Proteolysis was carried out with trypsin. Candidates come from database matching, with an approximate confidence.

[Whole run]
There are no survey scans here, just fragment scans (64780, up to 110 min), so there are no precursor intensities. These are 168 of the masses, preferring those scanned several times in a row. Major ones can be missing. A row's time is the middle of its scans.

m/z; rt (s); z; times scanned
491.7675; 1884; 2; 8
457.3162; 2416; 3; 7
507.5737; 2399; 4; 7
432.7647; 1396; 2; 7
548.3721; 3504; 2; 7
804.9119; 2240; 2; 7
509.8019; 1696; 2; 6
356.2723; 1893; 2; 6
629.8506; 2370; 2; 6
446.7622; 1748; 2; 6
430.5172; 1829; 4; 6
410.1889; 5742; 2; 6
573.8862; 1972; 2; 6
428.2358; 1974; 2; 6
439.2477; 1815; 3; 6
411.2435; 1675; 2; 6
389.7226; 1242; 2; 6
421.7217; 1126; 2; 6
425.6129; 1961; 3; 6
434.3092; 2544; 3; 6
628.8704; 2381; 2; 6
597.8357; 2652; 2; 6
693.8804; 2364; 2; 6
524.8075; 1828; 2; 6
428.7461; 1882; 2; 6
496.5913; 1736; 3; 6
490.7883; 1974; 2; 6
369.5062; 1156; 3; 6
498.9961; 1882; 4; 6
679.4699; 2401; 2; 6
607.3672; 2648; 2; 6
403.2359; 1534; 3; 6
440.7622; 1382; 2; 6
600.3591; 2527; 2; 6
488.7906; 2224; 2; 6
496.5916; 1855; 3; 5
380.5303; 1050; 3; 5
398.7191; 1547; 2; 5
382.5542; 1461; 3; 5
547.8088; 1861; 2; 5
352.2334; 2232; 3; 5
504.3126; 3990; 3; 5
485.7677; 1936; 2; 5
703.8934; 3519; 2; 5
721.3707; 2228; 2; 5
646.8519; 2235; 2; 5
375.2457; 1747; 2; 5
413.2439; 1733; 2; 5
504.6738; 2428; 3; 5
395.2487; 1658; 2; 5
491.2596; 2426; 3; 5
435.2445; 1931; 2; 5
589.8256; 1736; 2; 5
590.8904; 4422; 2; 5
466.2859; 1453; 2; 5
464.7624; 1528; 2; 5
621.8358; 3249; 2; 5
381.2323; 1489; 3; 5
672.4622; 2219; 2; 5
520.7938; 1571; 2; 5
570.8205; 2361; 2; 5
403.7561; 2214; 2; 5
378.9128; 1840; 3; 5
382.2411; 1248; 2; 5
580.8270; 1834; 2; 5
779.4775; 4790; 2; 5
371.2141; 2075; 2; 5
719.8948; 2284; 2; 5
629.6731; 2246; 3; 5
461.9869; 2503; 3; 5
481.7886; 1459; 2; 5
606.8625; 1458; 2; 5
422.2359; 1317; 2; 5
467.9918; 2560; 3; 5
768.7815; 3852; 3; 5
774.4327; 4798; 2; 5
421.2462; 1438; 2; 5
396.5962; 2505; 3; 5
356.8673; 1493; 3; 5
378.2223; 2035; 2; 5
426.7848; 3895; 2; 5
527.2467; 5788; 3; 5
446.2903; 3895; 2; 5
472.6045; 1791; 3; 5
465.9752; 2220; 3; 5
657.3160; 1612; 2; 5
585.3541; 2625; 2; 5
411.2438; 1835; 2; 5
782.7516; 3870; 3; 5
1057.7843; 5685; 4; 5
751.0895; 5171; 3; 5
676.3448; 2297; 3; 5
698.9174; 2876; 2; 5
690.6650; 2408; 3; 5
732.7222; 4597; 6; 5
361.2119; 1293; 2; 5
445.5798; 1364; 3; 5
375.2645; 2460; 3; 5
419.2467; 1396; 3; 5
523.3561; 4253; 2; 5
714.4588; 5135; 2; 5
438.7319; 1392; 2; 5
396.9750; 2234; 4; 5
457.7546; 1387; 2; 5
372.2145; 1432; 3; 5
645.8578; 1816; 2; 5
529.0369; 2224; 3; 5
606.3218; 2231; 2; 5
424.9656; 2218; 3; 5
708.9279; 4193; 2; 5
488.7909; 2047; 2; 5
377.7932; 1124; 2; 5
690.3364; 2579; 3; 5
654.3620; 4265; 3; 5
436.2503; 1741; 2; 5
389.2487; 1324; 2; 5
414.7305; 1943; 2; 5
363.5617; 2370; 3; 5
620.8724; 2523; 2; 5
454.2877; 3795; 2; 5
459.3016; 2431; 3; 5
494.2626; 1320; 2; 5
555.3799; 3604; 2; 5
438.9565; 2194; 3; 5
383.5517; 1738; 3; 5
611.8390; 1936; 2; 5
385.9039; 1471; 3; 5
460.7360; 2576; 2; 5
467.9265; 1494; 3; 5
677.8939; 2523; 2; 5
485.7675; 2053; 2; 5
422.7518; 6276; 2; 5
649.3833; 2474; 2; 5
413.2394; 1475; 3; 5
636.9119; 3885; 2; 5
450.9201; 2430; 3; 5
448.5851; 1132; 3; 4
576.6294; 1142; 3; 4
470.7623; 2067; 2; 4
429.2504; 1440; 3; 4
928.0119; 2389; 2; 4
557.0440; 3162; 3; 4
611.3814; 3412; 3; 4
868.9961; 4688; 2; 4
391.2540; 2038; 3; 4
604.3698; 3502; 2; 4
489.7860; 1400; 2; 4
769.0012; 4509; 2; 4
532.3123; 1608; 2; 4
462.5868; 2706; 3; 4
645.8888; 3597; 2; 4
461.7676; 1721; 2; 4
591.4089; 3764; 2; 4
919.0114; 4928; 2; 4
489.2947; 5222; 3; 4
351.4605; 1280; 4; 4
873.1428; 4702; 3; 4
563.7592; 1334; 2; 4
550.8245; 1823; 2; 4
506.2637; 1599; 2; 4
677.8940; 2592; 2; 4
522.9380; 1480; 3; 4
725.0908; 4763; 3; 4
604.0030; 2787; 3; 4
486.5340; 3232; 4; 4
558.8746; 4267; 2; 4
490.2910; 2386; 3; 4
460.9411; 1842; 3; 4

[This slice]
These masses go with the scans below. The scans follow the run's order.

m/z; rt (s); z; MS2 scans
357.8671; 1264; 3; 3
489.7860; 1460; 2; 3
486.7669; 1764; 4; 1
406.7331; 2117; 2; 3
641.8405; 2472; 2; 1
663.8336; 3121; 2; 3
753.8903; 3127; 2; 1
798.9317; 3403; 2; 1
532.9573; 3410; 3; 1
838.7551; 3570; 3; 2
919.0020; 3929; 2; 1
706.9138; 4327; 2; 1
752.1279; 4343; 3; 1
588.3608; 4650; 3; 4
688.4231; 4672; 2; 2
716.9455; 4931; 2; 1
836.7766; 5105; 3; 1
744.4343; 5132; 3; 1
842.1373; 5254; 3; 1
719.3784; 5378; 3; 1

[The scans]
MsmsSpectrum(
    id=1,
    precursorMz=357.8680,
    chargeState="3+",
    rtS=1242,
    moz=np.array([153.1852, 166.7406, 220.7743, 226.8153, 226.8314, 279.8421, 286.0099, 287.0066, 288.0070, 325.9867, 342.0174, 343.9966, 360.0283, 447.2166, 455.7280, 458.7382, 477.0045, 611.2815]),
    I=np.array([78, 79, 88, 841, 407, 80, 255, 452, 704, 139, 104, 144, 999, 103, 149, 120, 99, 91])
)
Best match: unknown

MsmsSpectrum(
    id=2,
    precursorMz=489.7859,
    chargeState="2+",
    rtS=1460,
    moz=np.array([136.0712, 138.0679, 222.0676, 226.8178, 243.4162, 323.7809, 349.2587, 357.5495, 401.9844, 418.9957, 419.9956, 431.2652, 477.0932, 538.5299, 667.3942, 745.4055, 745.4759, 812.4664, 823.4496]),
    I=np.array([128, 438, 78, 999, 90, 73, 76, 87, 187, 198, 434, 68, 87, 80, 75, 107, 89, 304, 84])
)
Best match: not identified

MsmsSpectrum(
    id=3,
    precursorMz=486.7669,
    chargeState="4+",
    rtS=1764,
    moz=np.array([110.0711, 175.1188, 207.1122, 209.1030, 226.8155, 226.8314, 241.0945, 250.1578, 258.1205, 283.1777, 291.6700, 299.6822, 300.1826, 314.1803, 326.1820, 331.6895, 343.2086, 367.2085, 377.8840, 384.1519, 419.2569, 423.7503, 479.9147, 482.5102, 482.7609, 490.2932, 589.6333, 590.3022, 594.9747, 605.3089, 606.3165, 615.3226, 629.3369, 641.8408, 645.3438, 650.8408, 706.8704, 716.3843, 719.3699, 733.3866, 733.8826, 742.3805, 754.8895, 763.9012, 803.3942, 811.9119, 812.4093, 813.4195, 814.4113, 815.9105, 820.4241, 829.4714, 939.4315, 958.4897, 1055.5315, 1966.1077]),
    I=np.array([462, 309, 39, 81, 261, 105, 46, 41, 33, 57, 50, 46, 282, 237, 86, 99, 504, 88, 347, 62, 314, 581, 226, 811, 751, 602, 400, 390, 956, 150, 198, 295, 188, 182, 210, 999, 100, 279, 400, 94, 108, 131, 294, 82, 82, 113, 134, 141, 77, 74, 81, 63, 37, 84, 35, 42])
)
Best match: [+304.2071]-NAHADREIAYRPAR (very high)
Peaks accounted for: 175.12 [y1]; 343.21 [y3]; 250.16 [y4++]; 331.69 [y5++]; 367.21 [y6++]; 423.75 [y7++]; 377.88 [y9+++]; 419.26 [b1]; 490.29 [b2]; 314.18 [b3++]; 813.42 [b5]; 641.84 [b9++]; 326.18 [y3-NH3]; 645.34 [y5-NH3]; 716.38 [y6-NH3]; 829.47 [y7-NH3]; 615.32 [y10-NH3++]; 650.84 [y11-NH3++]; 719.37 [y12-NH3++]; 754.89 [y13-NH3++]; 482.51 [prec-NH3++++]; 209.10 [int. AH]; 110.07 [imm. H]; 482.76 [prec-NH3++++ M+1]

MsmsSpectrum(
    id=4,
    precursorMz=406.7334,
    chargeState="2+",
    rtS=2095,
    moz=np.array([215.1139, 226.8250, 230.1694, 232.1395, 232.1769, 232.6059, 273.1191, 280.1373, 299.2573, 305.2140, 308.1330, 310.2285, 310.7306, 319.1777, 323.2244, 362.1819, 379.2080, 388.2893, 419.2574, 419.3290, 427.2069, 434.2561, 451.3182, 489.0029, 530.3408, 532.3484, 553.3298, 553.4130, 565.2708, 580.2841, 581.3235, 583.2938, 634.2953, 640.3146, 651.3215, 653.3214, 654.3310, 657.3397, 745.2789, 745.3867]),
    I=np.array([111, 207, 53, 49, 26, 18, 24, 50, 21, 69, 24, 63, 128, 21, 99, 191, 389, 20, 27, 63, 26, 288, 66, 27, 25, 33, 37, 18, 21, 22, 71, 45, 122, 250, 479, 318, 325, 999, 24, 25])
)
Best match: unidentified

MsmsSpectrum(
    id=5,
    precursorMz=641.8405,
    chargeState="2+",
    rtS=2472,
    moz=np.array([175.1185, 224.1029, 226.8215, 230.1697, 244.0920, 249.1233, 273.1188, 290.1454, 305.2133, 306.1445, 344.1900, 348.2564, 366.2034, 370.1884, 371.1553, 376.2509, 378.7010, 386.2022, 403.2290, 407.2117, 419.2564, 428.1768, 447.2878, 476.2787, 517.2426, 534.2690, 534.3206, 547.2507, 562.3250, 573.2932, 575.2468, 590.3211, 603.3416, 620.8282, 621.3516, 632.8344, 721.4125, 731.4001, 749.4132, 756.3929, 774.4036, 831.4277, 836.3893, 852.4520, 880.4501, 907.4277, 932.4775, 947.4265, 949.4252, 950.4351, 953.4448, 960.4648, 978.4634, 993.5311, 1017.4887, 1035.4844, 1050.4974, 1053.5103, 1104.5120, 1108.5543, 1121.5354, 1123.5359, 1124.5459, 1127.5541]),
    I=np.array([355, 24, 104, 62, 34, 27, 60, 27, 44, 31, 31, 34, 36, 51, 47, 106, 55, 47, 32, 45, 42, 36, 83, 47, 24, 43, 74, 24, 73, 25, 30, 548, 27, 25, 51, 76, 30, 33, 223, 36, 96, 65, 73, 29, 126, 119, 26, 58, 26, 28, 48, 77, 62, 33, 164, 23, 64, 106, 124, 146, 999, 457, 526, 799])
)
Best match: [+304.2071]-AASSQMLDR (very high)
Peaks accounted for: 175.12 [y1]; 290.15 [y2]; 403.23 [y3]; 534.27 [y4]; 836.39 [y7]; 907.43 [y8]; 376.25 [b1]; 447.29 [b2]; 534.32 [b3]; 621.35 [b4]; 749.41 [b5]; 880.45 [b6]; 993.53 [b7]; 1108.55 [b8]; 273.12 [y2-NH3]; 386.20 [y3-NH3]; 517.24 [y4-NH3]; 603.34 [b4-H2O]; 731.40 [b5-H2O]; 348.26 [a1]; 721.41 [a5]; 852.45 [a6]; 632.83 [prec-H2O++]; 305.21 [intact tag]

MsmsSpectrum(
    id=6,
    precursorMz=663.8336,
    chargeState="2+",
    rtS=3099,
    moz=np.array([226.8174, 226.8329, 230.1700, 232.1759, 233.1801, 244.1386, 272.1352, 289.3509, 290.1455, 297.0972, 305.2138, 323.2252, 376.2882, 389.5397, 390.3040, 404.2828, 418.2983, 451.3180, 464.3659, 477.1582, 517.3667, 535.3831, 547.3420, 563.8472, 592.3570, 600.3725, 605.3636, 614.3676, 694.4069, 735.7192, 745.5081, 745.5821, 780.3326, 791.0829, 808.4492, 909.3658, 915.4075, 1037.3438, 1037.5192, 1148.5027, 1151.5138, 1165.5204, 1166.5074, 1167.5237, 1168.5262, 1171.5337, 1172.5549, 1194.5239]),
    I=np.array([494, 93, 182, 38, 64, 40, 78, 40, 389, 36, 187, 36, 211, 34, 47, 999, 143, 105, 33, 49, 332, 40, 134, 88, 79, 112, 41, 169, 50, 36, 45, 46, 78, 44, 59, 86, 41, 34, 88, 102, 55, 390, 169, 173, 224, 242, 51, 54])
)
Best match: [+304.2071]-LEFNNDN[+0.9840]R (very high)
Peaks accounted for: 290.15 [y2]; 780.33 [y6]; 909.37 [y7]; 418.30 [b1]; 547.34 [b2]; 694.41 [b3]; 808.45 [b4]; 1037.52 [b6]; 272.14 [y2-H2O]; 390.30 [a1]; 305.21 [intact tag]

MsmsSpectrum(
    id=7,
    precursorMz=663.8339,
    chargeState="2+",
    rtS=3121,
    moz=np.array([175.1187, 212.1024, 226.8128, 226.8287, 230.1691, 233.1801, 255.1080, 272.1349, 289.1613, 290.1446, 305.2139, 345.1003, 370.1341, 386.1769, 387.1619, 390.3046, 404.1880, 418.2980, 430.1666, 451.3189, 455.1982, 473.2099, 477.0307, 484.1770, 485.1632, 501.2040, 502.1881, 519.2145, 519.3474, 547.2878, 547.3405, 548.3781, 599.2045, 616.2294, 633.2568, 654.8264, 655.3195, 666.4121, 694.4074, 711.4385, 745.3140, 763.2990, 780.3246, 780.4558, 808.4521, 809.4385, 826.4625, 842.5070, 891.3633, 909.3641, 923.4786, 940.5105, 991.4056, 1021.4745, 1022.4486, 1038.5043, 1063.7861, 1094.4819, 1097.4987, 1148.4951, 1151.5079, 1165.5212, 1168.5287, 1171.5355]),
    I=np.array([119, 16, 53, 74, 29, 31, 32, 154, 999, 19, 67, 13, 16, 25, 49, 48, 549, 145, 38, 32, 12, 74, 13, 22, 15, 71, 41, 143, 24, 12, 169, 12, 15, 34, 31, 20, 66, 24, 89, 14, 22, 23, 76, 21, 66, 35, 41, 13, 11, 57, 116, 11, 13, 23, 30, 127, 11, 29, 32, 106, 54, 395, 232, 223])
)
Same precursor as scan 6 and at about the same time. A modification may sit on another residue here, which would move the fragments between the two sites. Shared peaks include that scan's b1, b2, b3, b4, y6 and y7.
Best match: [+304.2071]-LEFNN[+0.9840]DNR (very high)
Peaks accounted for: 175.12 [y1]; 289.16 [y2]; 404.19 [y3]; 519.21 [y4]; 633.26 [y5]; 780.32 [y6]; 909.36 [y7]; 418.30 [b1]; 547.34 [b2]; 694.41 [b3]; 808.45 [b4]; 923.48 [b5]; 1038.50 [b6]; 272.13 [y2-NH3]; 386.18 [y3-H2O]; 387.16 [y3-NH3]; 501.20 [y4-H2O]; 502.19 [y4-NH3]; 616.23 [y5-NH3]; 763.30 [y6-NH3]; 891.36 [y7-H2O]; 1021.47 [b6-NH3]; 390.30 [a1]; 519.35 [a2]; 666.41 [a3]; 780.46 [a4]; 654.83 [prec-H2O++]; 655.32 [prec-NH3++]; 305.21 [intact tag]

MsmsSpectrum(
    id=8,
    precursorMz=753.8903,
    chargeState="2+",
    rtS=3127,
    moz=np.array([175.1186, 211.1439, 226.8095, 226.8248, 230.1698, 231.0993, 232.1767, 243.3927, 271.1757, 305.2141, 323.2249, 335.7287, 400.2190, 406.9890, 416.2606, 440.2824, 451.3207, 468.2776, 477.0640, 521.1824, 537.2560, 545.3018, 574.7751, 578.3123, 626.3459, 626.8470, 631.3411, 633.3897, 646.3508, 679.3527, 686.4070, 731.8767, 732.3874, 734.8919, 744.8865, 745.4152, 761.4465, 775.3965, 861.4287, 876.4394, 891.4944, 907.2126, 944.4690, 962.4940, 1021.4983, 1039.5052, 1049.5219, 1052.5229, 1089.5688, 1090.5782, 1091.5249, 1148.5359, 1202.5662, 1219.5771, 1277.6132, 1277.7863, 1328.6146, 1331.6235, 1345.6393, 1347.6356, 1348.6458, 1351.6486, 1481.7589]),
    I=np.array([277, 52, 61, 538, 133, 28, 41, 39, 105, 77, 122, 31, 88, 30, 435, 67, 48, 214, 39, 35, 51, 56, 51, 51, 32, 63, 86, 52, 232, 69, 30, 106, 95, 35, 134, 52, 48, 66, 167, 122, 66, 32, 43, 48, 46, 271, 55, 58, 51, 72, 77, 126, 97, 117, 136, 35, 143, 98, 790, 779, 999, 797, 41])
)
Best match: [+304.2071]-YYTETEGALR (very high)
Peaks accounted for: 175.12 [y1]; 416.26 [y4]; 545.30 [y5]; 646.35 [y6]; 775.40 [y7]; 876.44 [y8]; 1039.51 [y9]; 468.28 [b1]; 631.34 [b2]; 732.39 [b3]; 861.43 [b4]; 1091.52 [b6]; 1148.54 [b7]; 1219.58 [b8]; 271.18 [y2-NH3]; 1021.50 [y9-H2O]; 944.47 [b5-H2O]; 440.28 [a1]; 744.89 [prec-H2O++]; 305.21 [intact tag]

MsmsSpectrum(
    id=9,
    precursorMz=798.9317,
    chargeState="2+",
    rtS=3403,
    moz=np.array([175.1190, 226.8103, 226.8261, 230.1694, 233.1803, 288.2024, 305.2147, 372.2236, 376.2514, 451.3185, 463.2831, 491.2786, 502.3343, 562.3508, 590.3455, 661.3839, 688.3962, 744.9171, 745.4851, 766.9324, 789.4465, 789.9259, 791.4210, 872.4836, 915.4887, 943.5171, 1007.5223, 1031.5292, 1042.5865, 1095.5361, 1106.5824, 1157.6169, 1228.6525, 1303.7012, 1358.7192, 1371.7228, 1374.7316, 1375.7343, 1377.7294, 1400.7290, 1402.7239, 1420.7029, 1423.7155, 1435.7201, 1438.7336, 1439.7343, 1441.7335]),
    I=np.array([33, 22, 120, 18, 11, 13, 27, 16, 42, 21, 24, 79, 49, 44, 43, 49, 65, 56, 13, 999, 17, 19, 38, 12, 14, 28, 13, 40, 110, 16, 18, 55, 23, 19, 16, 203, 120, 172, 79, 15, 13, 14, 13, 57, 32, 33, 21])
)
Best match: [+304.2071]-ADVAM[+15.9949]TGEITLR (very high)
Peaks accounted for: 175.12 [y1]; 288.20 [y2]; 502.33 [y4]; 688.40 [y6]; 789.45 [y7]; 1007.52 [y9]; 1106.58 [y10]; 376.25 [b1]; 491.28 [b2]; 590.35 [b3]; 661.38 [b4]; 1095.54 [b8]; 372.22 [y3-NH3]; 872.48 [y8-CH4SO]; 943.52 [y9-CH4SO]; 1042.59 [y10-CH4SO]; 1157.62 [y11-CH4SO]; 1031.53 [b8-CH4SO]; 463.28 [a2]; 562.35 [a3]; 766.93 [prec-CH4SO++]; 789.93 [prec-H2O++]; 305.21 [intact tag]

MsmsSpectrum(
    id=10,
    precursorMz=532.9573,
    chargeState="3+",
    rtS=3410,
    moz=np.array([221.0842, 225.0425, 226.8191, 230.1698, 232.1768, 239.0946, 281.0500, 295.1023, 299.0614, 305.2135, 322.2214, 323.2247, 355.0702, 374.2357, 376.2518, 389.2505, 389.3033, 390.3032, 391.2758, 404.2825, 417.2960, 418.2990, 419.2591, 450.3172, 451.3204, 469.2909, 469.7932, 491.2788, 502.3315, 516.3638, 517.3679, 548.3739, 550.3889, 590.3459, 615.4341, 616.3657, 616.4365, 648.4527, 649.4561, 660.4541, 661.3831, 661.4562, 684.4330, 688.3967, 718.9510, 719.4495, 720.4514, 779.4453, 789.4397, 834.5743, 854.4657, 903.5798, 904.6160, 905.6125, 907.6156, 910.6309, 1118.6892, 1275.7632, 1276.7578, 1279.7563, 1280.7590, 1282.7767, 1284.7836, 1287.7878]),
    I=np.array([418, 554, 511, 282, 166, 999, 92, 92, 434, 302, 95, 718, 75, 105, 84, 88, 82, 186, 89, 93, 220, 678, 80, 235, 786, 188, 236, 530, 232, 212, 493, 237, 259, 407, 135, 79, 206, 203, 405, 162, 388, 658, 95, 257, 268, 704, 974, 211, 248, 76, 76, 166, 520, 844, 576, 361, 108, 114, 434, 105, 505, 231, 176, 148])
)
Same neutral mass as scan 9, in a different charge state and at about the same time. Recurring here: that scan's b1, b2, b3, b4, y4, y6 and y7.
Best match: [+304.2071]-ADVAM[+15.9949]TGEITLR (high)
Peaks accounted for: 389.25 [y3]; 502.33 [y4]; 688.40 [y6]; 789.44 [y7]; 376.25 [b1]; 491.28 [b2]; 590.35 [b3]; 661.38 [b4]; 305.21 [intact tag]

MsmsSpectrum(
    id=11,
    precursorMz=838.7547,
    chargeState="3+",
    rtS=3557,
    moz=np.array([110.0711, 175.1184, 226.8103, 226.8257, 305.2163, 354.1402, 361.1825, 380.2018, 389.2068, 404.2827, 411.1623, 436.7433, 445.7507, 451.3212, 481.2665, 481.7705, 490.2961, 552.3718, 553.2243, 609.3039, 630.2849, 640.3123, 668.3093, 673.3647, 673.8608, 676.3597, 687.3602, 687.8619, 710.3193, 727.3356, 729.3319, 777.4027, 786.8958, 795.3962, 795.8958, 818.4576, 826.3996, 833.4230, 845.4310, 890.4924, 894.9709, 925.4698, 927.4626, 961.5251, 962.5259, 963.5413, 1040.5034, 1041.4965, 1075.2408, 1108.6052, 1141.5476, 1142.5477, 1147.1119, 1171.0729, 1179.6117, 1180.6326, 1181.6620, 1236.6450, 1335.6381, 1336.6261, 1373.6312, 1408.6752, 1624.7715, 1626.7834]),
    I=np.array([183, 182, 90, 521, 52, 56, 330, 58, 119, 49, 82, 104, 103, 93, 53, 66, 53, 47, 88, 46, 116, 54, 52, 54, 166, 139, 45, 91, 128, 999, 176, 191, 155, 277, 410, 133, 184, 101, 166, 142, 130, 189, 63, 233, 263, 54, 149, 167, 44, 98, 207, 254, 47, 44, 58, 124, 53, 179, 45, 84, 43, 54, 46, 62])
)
Best match: [+304.2071]-GQGETLAFAGHTDVVPPGDADR (very high)
Peaks accounted for: 175.12 [y1]; 361.18 [y3]; 630.28 [y6]; 727.34 [y7]; 826.40 [y8]; 925.47 [y9]; 1040.50 [y10]; 1141.55 [y11]; 1335.64 [y13]; 668.31 [y13++]; 1624.77 [y16]; 490.30 [b2]; 676.36 [b4]; 777.40 [b5]; 890.49 [b6]; 961.53 [b7]; 1108.61 [b8]; 1179.61 [b9]; 1236.65 [b10]; 687.36 [b11++]; 795.40 [b13++]; 710.32 [y7-NH3]; 786.90 [b13-NH3++]; 354.14 [int. HTD]; 411.16 [int. GHTD]; 553.22 [int. PPGDAD]; 110.07 [imm. H]; 305.22 [intact tag]; 795.90 [b13++ M+1]; 962.53 [b7 M+1]; 1142.55 [y11 M+1]

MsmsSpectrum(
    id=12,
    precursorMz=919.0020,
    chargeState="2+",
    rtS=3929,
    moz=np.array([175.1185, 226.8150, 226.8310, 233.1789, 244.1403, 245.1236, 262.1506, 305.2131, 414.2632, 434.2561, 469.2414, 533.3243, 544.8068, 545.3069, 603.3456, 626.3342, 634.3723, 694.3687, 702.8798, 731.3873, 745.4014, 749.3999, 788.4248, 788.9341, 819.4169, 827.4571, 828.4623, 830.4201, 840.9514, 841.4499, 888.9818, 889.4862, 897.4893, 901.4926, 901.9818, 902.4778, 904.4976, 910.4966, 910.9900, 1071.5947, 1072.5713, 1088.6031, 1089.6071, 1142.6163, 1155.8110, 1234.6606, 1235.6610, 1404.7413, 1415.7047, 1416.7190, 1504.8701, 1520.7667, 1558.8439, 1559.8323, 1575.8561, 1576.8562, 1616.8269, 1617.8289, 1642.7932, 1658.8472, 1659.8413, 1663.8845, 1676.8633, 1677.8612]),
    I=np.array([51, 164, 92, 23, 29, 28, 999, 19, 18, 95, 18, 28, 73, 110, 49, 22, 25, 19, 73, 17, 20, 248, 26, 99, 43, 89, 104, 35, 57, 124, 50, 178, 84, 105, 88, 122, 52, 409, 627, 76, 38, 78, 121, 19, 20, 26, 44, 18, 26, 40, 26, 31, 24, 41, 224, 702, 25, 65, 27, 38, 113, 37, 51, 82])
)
Best match: [+304.2071]-Q[+0.9840]VTDLRSELLDSR (very high)
Peaks accounted for: 175.12 [y1]; 262.15 [y2]; 603.35 [y5]; 819.42 [y7]; 1088.60 [y9]; 544.81 [y9++]; 434.26 [b1]; 533.32 [b2]; 634.37 [b3]; 749.40 [b4]; 1234.66 [b8]; 1575.86 [b11]; 788.42 [b11++]; 244.14 [y2-H2O]; 245.12 [y2-NH3]; 731.39 [b4-H2O]; 910.50 [prec-NH3++]; 305.21 [intact tag]

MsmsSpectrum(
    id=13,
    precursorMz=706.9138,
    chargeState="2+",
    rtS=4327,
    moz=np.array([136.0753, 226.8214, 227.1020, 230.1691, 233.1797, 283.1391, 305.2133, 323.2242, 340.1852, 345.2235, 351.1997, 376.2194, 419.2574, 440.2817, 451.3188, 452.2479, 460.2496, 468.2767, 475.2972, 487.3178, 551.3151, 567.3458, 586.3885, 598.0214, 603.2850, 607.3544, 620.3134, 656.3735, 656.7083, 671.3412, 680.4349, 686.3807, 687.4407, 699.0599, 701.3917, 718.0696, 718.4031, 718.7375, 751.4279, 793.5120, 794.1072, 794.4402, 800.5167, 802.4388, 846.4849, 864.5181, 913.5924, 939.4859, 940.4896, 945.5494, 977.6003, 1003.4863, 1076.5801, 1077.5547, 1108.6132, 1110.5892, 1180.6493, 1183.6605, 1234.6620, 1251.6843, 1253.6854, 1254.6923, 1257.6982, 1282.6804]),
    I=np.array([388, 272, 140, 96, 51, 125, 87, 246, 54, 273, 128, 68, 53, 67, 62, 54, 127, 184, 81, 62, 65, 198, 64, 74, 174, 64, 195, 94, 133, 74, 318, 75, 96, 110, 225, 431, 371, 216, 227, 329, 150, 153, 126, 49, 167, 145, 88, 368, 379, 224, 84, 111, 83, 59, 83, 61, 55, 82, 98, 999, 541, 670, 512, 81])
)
Best match: [+304.2071]-YVLLPNAYR (very high)
Peaks accounted for: 620.31 [y5]; 846.48 [y7]; 945.55 [y8]; 468.28 [b1]; 567.35 [b2]; 680.43 [b3]; 793.51 [b4]; 603.29 [y5-NH3]; 440.28 [a1]; 136.08 [imm. Y]; 305.21 [intact tag]
Another precursor seems to contribute: [+304.2071]-M[+15.9949]VVTLIHPIAM[+15.9949]DDGLR (3+, m/z 706.38): 345.22 [y3]; 460.25 [y4]; 551.32 [b2]; 751.43 [b4]; 864.52 [b5]; 977.60 [b6]; 1003.49 [y9]

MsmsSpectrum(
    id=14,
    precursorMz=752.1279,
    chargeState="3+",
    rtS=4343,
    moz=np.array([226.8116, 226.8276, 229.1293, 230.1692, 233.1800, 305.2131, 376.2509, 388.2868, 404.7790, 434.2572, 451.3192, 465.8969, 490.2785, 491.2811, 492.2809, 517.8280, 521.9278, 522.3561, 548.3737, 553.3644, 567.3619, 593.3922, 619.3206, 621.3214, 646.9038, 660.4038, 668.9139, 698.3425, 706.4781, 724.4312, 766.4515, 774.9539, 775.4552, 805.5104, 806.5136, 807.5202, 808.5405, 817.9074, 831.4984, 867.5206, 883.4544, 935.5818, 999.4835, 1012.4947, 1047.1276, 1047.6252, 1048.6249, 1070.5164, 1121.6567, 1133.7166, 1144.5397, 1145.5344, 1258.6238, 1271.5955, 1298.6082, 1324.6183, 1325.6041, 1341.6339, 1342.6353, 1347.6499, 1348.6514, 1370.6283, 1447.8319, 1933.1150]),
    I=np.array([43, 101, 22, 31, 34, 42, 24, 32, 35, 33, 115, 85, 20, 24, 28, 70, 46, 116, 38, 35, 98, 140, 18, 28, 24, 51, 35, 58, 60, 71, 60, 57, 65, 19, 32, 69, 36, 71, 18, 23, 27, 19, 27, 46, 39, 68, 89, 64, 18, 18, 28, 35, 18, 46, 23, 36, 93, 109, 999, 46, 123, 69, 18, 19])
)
Best match: [+304.2071]-AK[+304.2071]PEVWQTLAAK[+304.2071] (very high)
Peaks accounted for: 451.32 [y1]; 522.36 [y2]; 593.39 [y3]; 706.48 [y4]; 807.52 [y5]; 935.58 [y6]; 1121.66 [y7]; 376.25 [b1]; 404.78 [b2++]; 517.83 [b4++]; 1133.72 [b5]; 567.36 [b5++]; 660.40 [b6++]; 724.43 [b7++]; 774.95 [b8++]; 831.50 [b9++]; 305.21 [intact tag]; 775.46 [b8++ M+1]

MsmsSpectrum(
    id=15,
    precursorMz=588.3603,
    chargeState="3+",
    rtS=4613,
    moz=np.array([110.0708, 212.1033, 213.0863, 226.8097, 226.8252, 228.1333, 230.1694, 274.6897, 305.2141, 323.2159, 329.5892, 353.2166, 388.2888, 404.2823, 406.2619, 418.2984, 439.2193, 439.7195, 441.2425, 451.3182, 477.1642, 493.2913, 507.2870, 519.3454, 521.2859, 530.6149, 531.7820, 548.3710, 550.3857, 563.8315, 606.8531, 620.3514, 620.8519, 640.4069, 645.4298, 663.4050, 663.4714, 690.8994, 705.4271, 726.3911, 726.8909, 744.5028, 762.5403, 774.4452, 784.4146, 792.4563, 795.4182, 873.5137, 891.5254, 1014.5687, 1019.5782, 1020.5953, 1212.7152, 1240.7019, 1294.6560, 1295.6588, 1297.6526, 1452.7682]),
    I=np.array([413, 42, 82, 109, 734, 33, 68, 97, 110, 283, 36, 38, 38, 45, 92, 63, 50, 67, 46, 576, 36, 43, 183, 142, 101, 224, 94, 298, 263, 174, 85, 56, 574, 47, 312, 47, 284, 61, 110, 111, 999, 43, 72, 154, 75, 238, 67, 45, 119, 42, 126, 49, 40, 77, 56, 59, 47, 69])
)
Best match: [+304.2071]-TIWSVQVPPK[+304.2071] (very high)
Peaks accounted for: 451.32 [y1]; 548.37 [y2]; 274.69 [y2++]; 645.43 [y3]; 323.22 [y3++]; 406.26 [b1]; 519.35 [b2]; 705.43 [b3]; 792.46 [b4]; 891.53 [b5]; 1019.58 [b6]; 774.45 [b4-H2O]; 873.51 [b5-H2O]; 305.21 [intact tag]

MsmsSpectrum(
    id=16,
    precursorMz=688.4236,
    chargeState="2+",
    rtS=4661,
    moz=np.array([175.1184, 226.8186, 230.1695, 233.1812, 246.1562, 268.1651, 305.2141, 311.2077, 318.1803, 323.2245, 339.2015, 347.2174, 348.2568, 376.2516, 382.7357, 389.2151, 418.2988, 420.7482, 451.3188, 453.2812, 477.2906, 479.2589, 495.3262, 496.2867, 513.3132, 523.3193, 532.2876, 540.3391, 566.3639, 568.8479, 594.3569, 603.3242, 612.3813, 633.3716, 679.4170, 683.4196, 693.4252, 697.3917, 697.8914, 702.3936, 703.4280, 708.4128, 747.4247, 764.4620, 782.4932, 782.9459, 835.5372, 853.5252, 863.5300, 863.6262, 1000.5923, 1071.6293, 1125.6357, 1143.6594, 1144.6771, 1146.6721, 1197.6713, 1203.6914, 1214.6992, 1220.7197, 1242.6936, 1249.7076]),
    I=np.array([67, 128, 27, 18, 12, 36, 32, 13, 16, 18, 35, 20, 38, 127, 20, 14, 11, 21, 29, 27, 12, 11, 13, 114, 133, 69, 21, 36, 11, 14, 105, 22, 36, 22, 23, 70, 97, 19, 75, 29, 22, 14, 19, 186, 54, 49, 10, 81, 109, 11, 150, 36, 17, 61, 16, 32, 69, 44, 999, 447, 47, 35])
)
Best match: [+304.2071]-AFAVAVPGLAR (very high)
Peaks accounted for: 175.12 [y1]; 246.16 [y2]; 513.31 [y5]; 612.38 [y6]; 683.42 [y7]; 782.49 [y8]; 853.53 [y9]; 1000.59 [y10]; 376.25 [b1]; 523.32 [b2]; 594.36 [b3]; 693.43 [b4]; 764.46 [b5]; 863.53 [b6]; 496.29 [y5-NH3]; 348.26 [a1]; 495.33 [a2]; 566.36 [a3]; 835.54 [a6]; 679.42 [prec-H2O++]; 268.17 [int. AVP]; 318.18 [int. FAV]; 339.20 [int. PGLA]; 389.22 [int. FAVA]; 305.21 [intact tag]

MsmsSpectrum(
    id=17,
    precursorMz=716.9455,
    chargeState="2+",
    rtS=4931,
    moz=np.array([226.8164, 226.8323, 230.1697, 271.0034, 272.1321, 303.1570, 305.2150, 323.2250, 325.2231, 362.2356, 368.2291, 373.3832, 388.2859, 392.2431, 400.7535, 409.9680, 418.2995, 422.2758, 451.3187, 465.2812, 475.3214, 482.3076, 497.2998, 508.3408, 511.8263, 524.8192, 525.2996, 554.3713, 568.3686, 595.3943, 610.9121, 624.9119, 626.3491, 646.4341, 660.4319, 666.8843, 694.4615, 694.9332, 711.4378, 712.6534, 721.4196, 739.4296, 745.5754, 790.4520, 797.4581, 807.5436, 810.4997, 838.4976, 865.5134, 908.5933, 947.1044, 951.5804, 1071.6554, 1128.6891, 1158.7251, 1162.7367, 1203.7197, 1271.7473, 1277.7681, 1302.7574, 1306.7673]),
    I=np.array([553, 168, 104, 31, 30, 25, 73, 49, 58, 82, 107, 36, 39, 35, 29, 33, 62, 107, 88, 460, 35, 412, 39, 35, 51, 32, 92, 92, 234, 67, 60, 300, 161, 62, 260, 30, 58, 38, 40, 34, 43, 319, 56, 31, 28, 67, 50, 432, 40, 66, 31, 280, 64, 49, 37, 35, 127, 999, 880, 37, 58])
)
Best match: [+304.2071]-GYTLVIPPLR (very high)
Peaks accounted for: 482.31 [y4]; 595.39 [y5]; 694.46 [y6]; 807.54 [y7]; 908.59 [y8]; 1071.66 [y9]; 362.24 [b1]; 525.30 [b2]; 626.35 [b3]; 739.43 [b4]; 838.50 [b5]; 951.58 [b6]; 368.23 [y3-NH3]; 465.28 [y4-NH3]; 721.42 [b4-H2O]; 497.30 [a2]; 711.44 [a4]; 810.50 [a5]; 305.22 [intact tag]

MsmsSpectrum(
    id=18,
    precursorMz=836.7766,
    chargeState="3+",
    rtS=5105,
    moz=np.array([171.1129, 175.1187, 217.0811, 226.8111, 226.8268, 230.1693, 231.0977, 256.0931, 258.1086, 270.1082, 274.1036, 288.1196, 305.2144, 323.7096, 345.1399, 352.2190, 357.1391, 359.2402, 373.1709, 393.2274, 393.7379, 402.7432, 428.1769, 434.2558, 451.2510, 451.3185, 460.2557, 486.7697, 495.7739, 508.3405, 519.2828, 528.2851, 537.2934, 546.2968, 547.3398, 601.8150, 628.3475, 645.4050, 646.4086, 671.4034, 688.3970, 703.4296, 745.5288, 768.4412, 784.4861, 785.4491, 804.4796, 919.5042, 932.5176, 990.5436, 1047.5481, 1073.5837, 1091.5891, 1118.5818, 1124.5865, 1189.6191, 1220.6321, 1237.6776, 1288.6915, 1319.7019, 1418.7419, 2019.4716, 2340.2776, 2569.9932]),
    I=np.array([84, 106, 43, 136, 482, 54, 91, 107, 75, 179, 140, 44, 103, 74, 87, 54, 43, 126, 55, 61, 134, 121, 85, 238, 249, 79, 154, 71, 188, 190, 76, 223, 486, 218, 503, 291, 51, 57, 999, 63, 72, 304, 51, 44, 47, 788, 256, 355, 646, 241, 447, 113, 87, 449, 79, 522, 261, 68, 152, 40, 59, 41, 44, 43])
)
Best match: [+304.2071]-ELVGTDATEVAADFPTVEALR (very high)
Peaks accounted for: 175.12 [y1]; 359.24 [y3]; 688.40 [y6]; 785.45 [y7]; 393.23 [y7++]; 932.52 [y8]; 1047.55 [y9]; 1118.58 [y10]; 1189.62 [y11]; 1288.69 [y12]; 434.26 [b1]; 547.34 [b2]; 646.41 [b3]; 703.43 [b4]; 804.48 [b5]; 919.50 [b6]; 990.54 [b7]; 1091.59 [b8]; 1220.63 [b9]; 1319.70 [b10]; 1073.58 [b8-H2O]; 171.11 [int. VA]; 217.08 [int. TD]; 231.10 [int. TE]; 256.09 [int. GTD-H2O]; 258.11 [int. AAD]; 270.11 [int. TDA-H2O]; 274.10 [int. GTD]; 288.12 [int. TDA]; 345.14 [int. GTDA]; 373.17 [int. VGTD]; 305.21 [intact tag]

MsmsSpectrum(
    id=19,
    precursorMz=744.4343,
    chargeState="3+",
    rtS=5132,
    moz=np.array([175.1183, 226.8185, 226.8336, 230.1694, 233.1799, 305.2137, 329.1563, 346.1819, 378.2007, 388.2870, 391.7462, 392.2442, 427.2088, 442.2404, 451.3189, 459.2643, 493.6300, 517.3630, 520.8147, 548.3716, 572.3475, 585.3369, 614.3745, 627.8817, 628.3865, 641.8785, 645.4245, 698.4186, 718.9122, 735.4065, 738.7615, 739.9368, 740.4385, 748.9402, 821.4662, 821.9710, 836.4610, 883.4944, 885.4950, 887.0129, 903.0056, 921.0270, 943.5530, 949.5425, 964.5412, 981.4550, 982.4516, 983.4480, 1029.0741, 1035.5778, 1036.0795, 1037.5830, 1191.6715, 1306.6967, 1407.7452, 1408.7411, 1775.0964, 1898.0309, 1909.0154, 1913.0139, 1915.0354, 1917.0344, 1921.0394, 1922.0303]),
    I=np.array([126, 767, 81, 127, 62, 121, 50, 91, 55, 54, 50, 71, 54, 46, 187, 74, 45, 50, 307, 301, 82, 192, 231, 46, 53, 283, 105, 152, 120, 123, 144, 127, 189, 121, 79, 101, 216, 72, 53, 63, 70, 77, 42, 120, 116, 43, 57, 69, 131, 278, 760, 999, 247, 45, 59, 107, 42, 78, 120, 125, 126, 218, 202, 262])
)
Best match: [+304.2071]-SK[+304.2071]TDELITYLIGNR (very high)
Peaks accounted for: 175.12 [y1]; 346.18 [y3]; 459.26 [y4]; 572.35 [y5]; 735.41 [y6]; 836.46 [y7]; 949.54 [y8]; 1191.67 [y10]; 1306.70 [y11]; 1407.75 [y12]; 392.24 [b1]; 520.81 [b4++]; 585.34 [b5++]; 641.88 [b6++]; 698.42 [b7++]; 748.94 [b8++]; 887.01 [b10++]; 943.55 [b11++]; 1029.07 [b13++]; 329.16 [y3-NH3]; 442.24 [y4-NH3]; 739.94 [b8-H2O++]; 740.44 [b8-NH3++]; 821.47 [b9-H2O++]; 821.97 [b9-NH3++]; 738.76 [prec-NH3+++]; 378.20 [int. ITY]; 305.21 [intact tag]

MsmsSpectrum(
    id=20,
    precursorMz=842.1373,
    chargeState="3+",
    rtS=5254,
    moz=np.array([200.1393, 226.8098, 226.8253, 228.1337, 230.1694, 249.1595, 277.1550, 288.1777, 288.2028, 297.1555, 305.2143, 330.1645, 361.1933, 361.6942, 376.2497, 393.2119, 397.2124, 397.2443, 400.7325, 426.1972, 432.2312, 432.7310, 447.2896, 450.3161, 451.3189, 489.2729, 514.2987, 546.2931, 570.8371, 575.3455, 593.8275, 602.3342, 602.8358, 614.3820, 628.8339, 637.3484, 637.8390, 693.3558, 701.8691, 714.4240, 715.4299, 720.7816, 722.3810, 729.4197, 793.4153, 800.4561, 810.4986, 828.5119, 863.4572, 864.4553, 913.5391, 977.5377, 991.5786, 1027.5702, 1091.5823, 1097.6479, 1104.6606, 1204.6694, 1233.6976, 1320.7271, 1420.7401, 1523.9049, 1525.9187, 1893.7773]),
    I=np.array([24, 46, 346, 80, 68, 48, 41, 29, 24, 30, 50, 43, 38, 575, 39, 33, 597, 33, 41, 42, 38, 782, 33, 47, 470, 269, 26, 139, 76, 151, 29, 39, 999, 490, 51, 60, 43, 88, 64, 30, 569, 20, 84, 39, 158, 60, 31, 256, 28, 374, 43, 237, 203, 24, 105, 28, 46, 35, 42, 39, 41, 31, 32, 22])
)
Best match: [+304.2071]-AAQM[+15.9949]AALNLSEIYLTYK[+304.2071] (very high)
Peaks accounted for: 451.32 [y1]; 614.38 [y2]; 715.43 [y3]; 828.51 [y4]; 991.58 [y5]; 1104.66 [y6]; 1233.70 [y7]; 1320.73 [y8]; 376.25 [b1]; 447.29 [b2]; 575.35 [b3]; 722.38 [b4]; 793.42 [b5]; 864.46 [b6]; 977.54 [b7]; 1091.58 [b8]; 1204.67 [b9]; 1420.74 [b11]; 810.50 [y4-H2O]; 729.42 [b5-CH4SO]; 800.46 [b6-CH4SO]; 913.54 [b7-CH4SO]; 330.16 [int. LSE]; 305.21 [intact tag]

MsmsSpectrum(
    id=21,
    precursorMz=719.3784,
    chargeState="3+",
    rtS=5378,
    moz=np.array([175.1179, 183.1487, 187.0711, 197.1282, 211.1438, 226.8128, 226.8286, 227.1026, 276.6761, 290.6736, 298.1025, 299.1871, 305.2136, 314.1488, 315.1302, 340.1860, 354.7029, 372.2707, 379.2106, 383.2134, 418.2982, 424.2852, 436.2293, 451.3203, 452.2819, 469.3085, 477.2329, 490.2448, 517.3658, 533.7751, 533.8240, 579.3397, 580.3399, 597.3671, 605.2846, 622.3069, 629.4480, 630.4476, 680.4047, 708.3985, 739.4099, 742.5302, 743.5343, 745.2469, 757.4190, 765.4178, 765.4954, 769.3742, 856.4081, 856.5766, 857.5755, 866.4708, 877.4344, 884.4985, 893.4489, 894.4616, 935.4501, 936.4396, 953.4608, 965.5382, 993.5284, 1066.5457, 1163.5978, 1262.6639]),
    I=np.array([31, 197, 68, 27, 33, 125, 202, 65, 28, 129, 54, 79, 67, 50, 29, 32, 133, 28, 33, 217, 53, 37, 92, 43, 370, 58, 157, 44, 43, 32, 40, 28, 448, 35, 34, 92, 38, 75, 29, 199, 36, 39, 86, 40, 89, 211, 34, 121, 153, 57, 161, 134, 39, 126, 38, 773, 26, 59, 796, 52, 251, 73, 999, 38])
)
Best match: [+304.2071]-FQQGEVPLPSFWGGFR (very high)
Peaks accounted for: 175.12 [y1]; 379.21 [y3]; 436.23 [y4]; 622.31 [y5]; 769.37 [y6]; 856.41 [y7]; 953.46 [y8]; 477.23 [y8++]; 1066.55 [y9]; 533.78 [y9++]; 1163.60 [y10]; 1262.66 [y11]; 452.28 [b1]; 580.34 [b2]; 708.40 [b3]; 765.42 [b4]; 894.46 [b5]; 993.53 [b6]; 605.28 [y5-NH3]; 935.45 [y8-H2O]; 936.44 [y8-NH3]; 877.43 [b5-NH3]; 424.29 [a1]; 680.40 [a3]; 866.47 [a5]; 965.54 [a6]; 183.15 [int. PL-CO]; 187.07 [int. GE]; 197.13 [int. VP]; 211.14 [int. PL]; 315.13 [int. QGE]; 305.21 [intact tag]

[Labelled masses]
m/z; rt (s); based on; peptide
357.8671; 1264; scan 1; unlabelled
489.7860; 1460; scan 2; unlabelled
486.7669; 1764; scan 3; [+304.2071]-NAHADREIAYRPAR
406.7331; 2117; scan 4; unlabelled
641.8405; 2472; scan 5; [+304.2071]-AASSQMLDR
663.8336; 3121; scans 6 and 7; [+304.2071]-LEFNN[+0.9840]DNR
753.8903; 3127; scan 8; [+304.2071]-YYTETEGALR
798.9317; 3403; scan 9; [+304.2071]-ADVAM[+15.9949]TGEITLR
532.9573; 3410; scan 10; [+304.2071]-ADVAM[+15.9949]TGEITLR
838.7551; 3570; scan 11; [+304.2071]-GQGETLAFAGHTDVVPPGDADR
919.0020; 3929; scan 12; [+304.2071]-Q[+0.9840]VTDLRSELLDSR
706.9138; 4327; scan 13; [+304.2071]-YVLLPNAYR
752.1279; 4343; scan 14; [+304.2071]-AK[+304.2071]PEVWQTLAAK[+304.2071]
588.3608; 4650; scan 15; [+304.2071]-TIWSVQVPPK[+304.2071]
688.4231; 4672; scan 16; [+304.2071]-AFAVAVPGLAR
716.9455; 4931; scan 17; [+304.2071]-GYTLVIPPLR
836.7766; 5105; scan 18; [+304.2071]-ELVGTDATEVAADFPTVEALR
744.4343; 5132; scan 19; [+304.2071]-SK[+304.2071]TDELITYLIGNR
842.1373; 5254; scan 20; [+304.2071]-AAQM[+15.9949]AALNLSEIYLTYK[+304.2071]
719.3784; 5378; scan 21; [+304.2071]-FQQGEVPLPSFWGGFR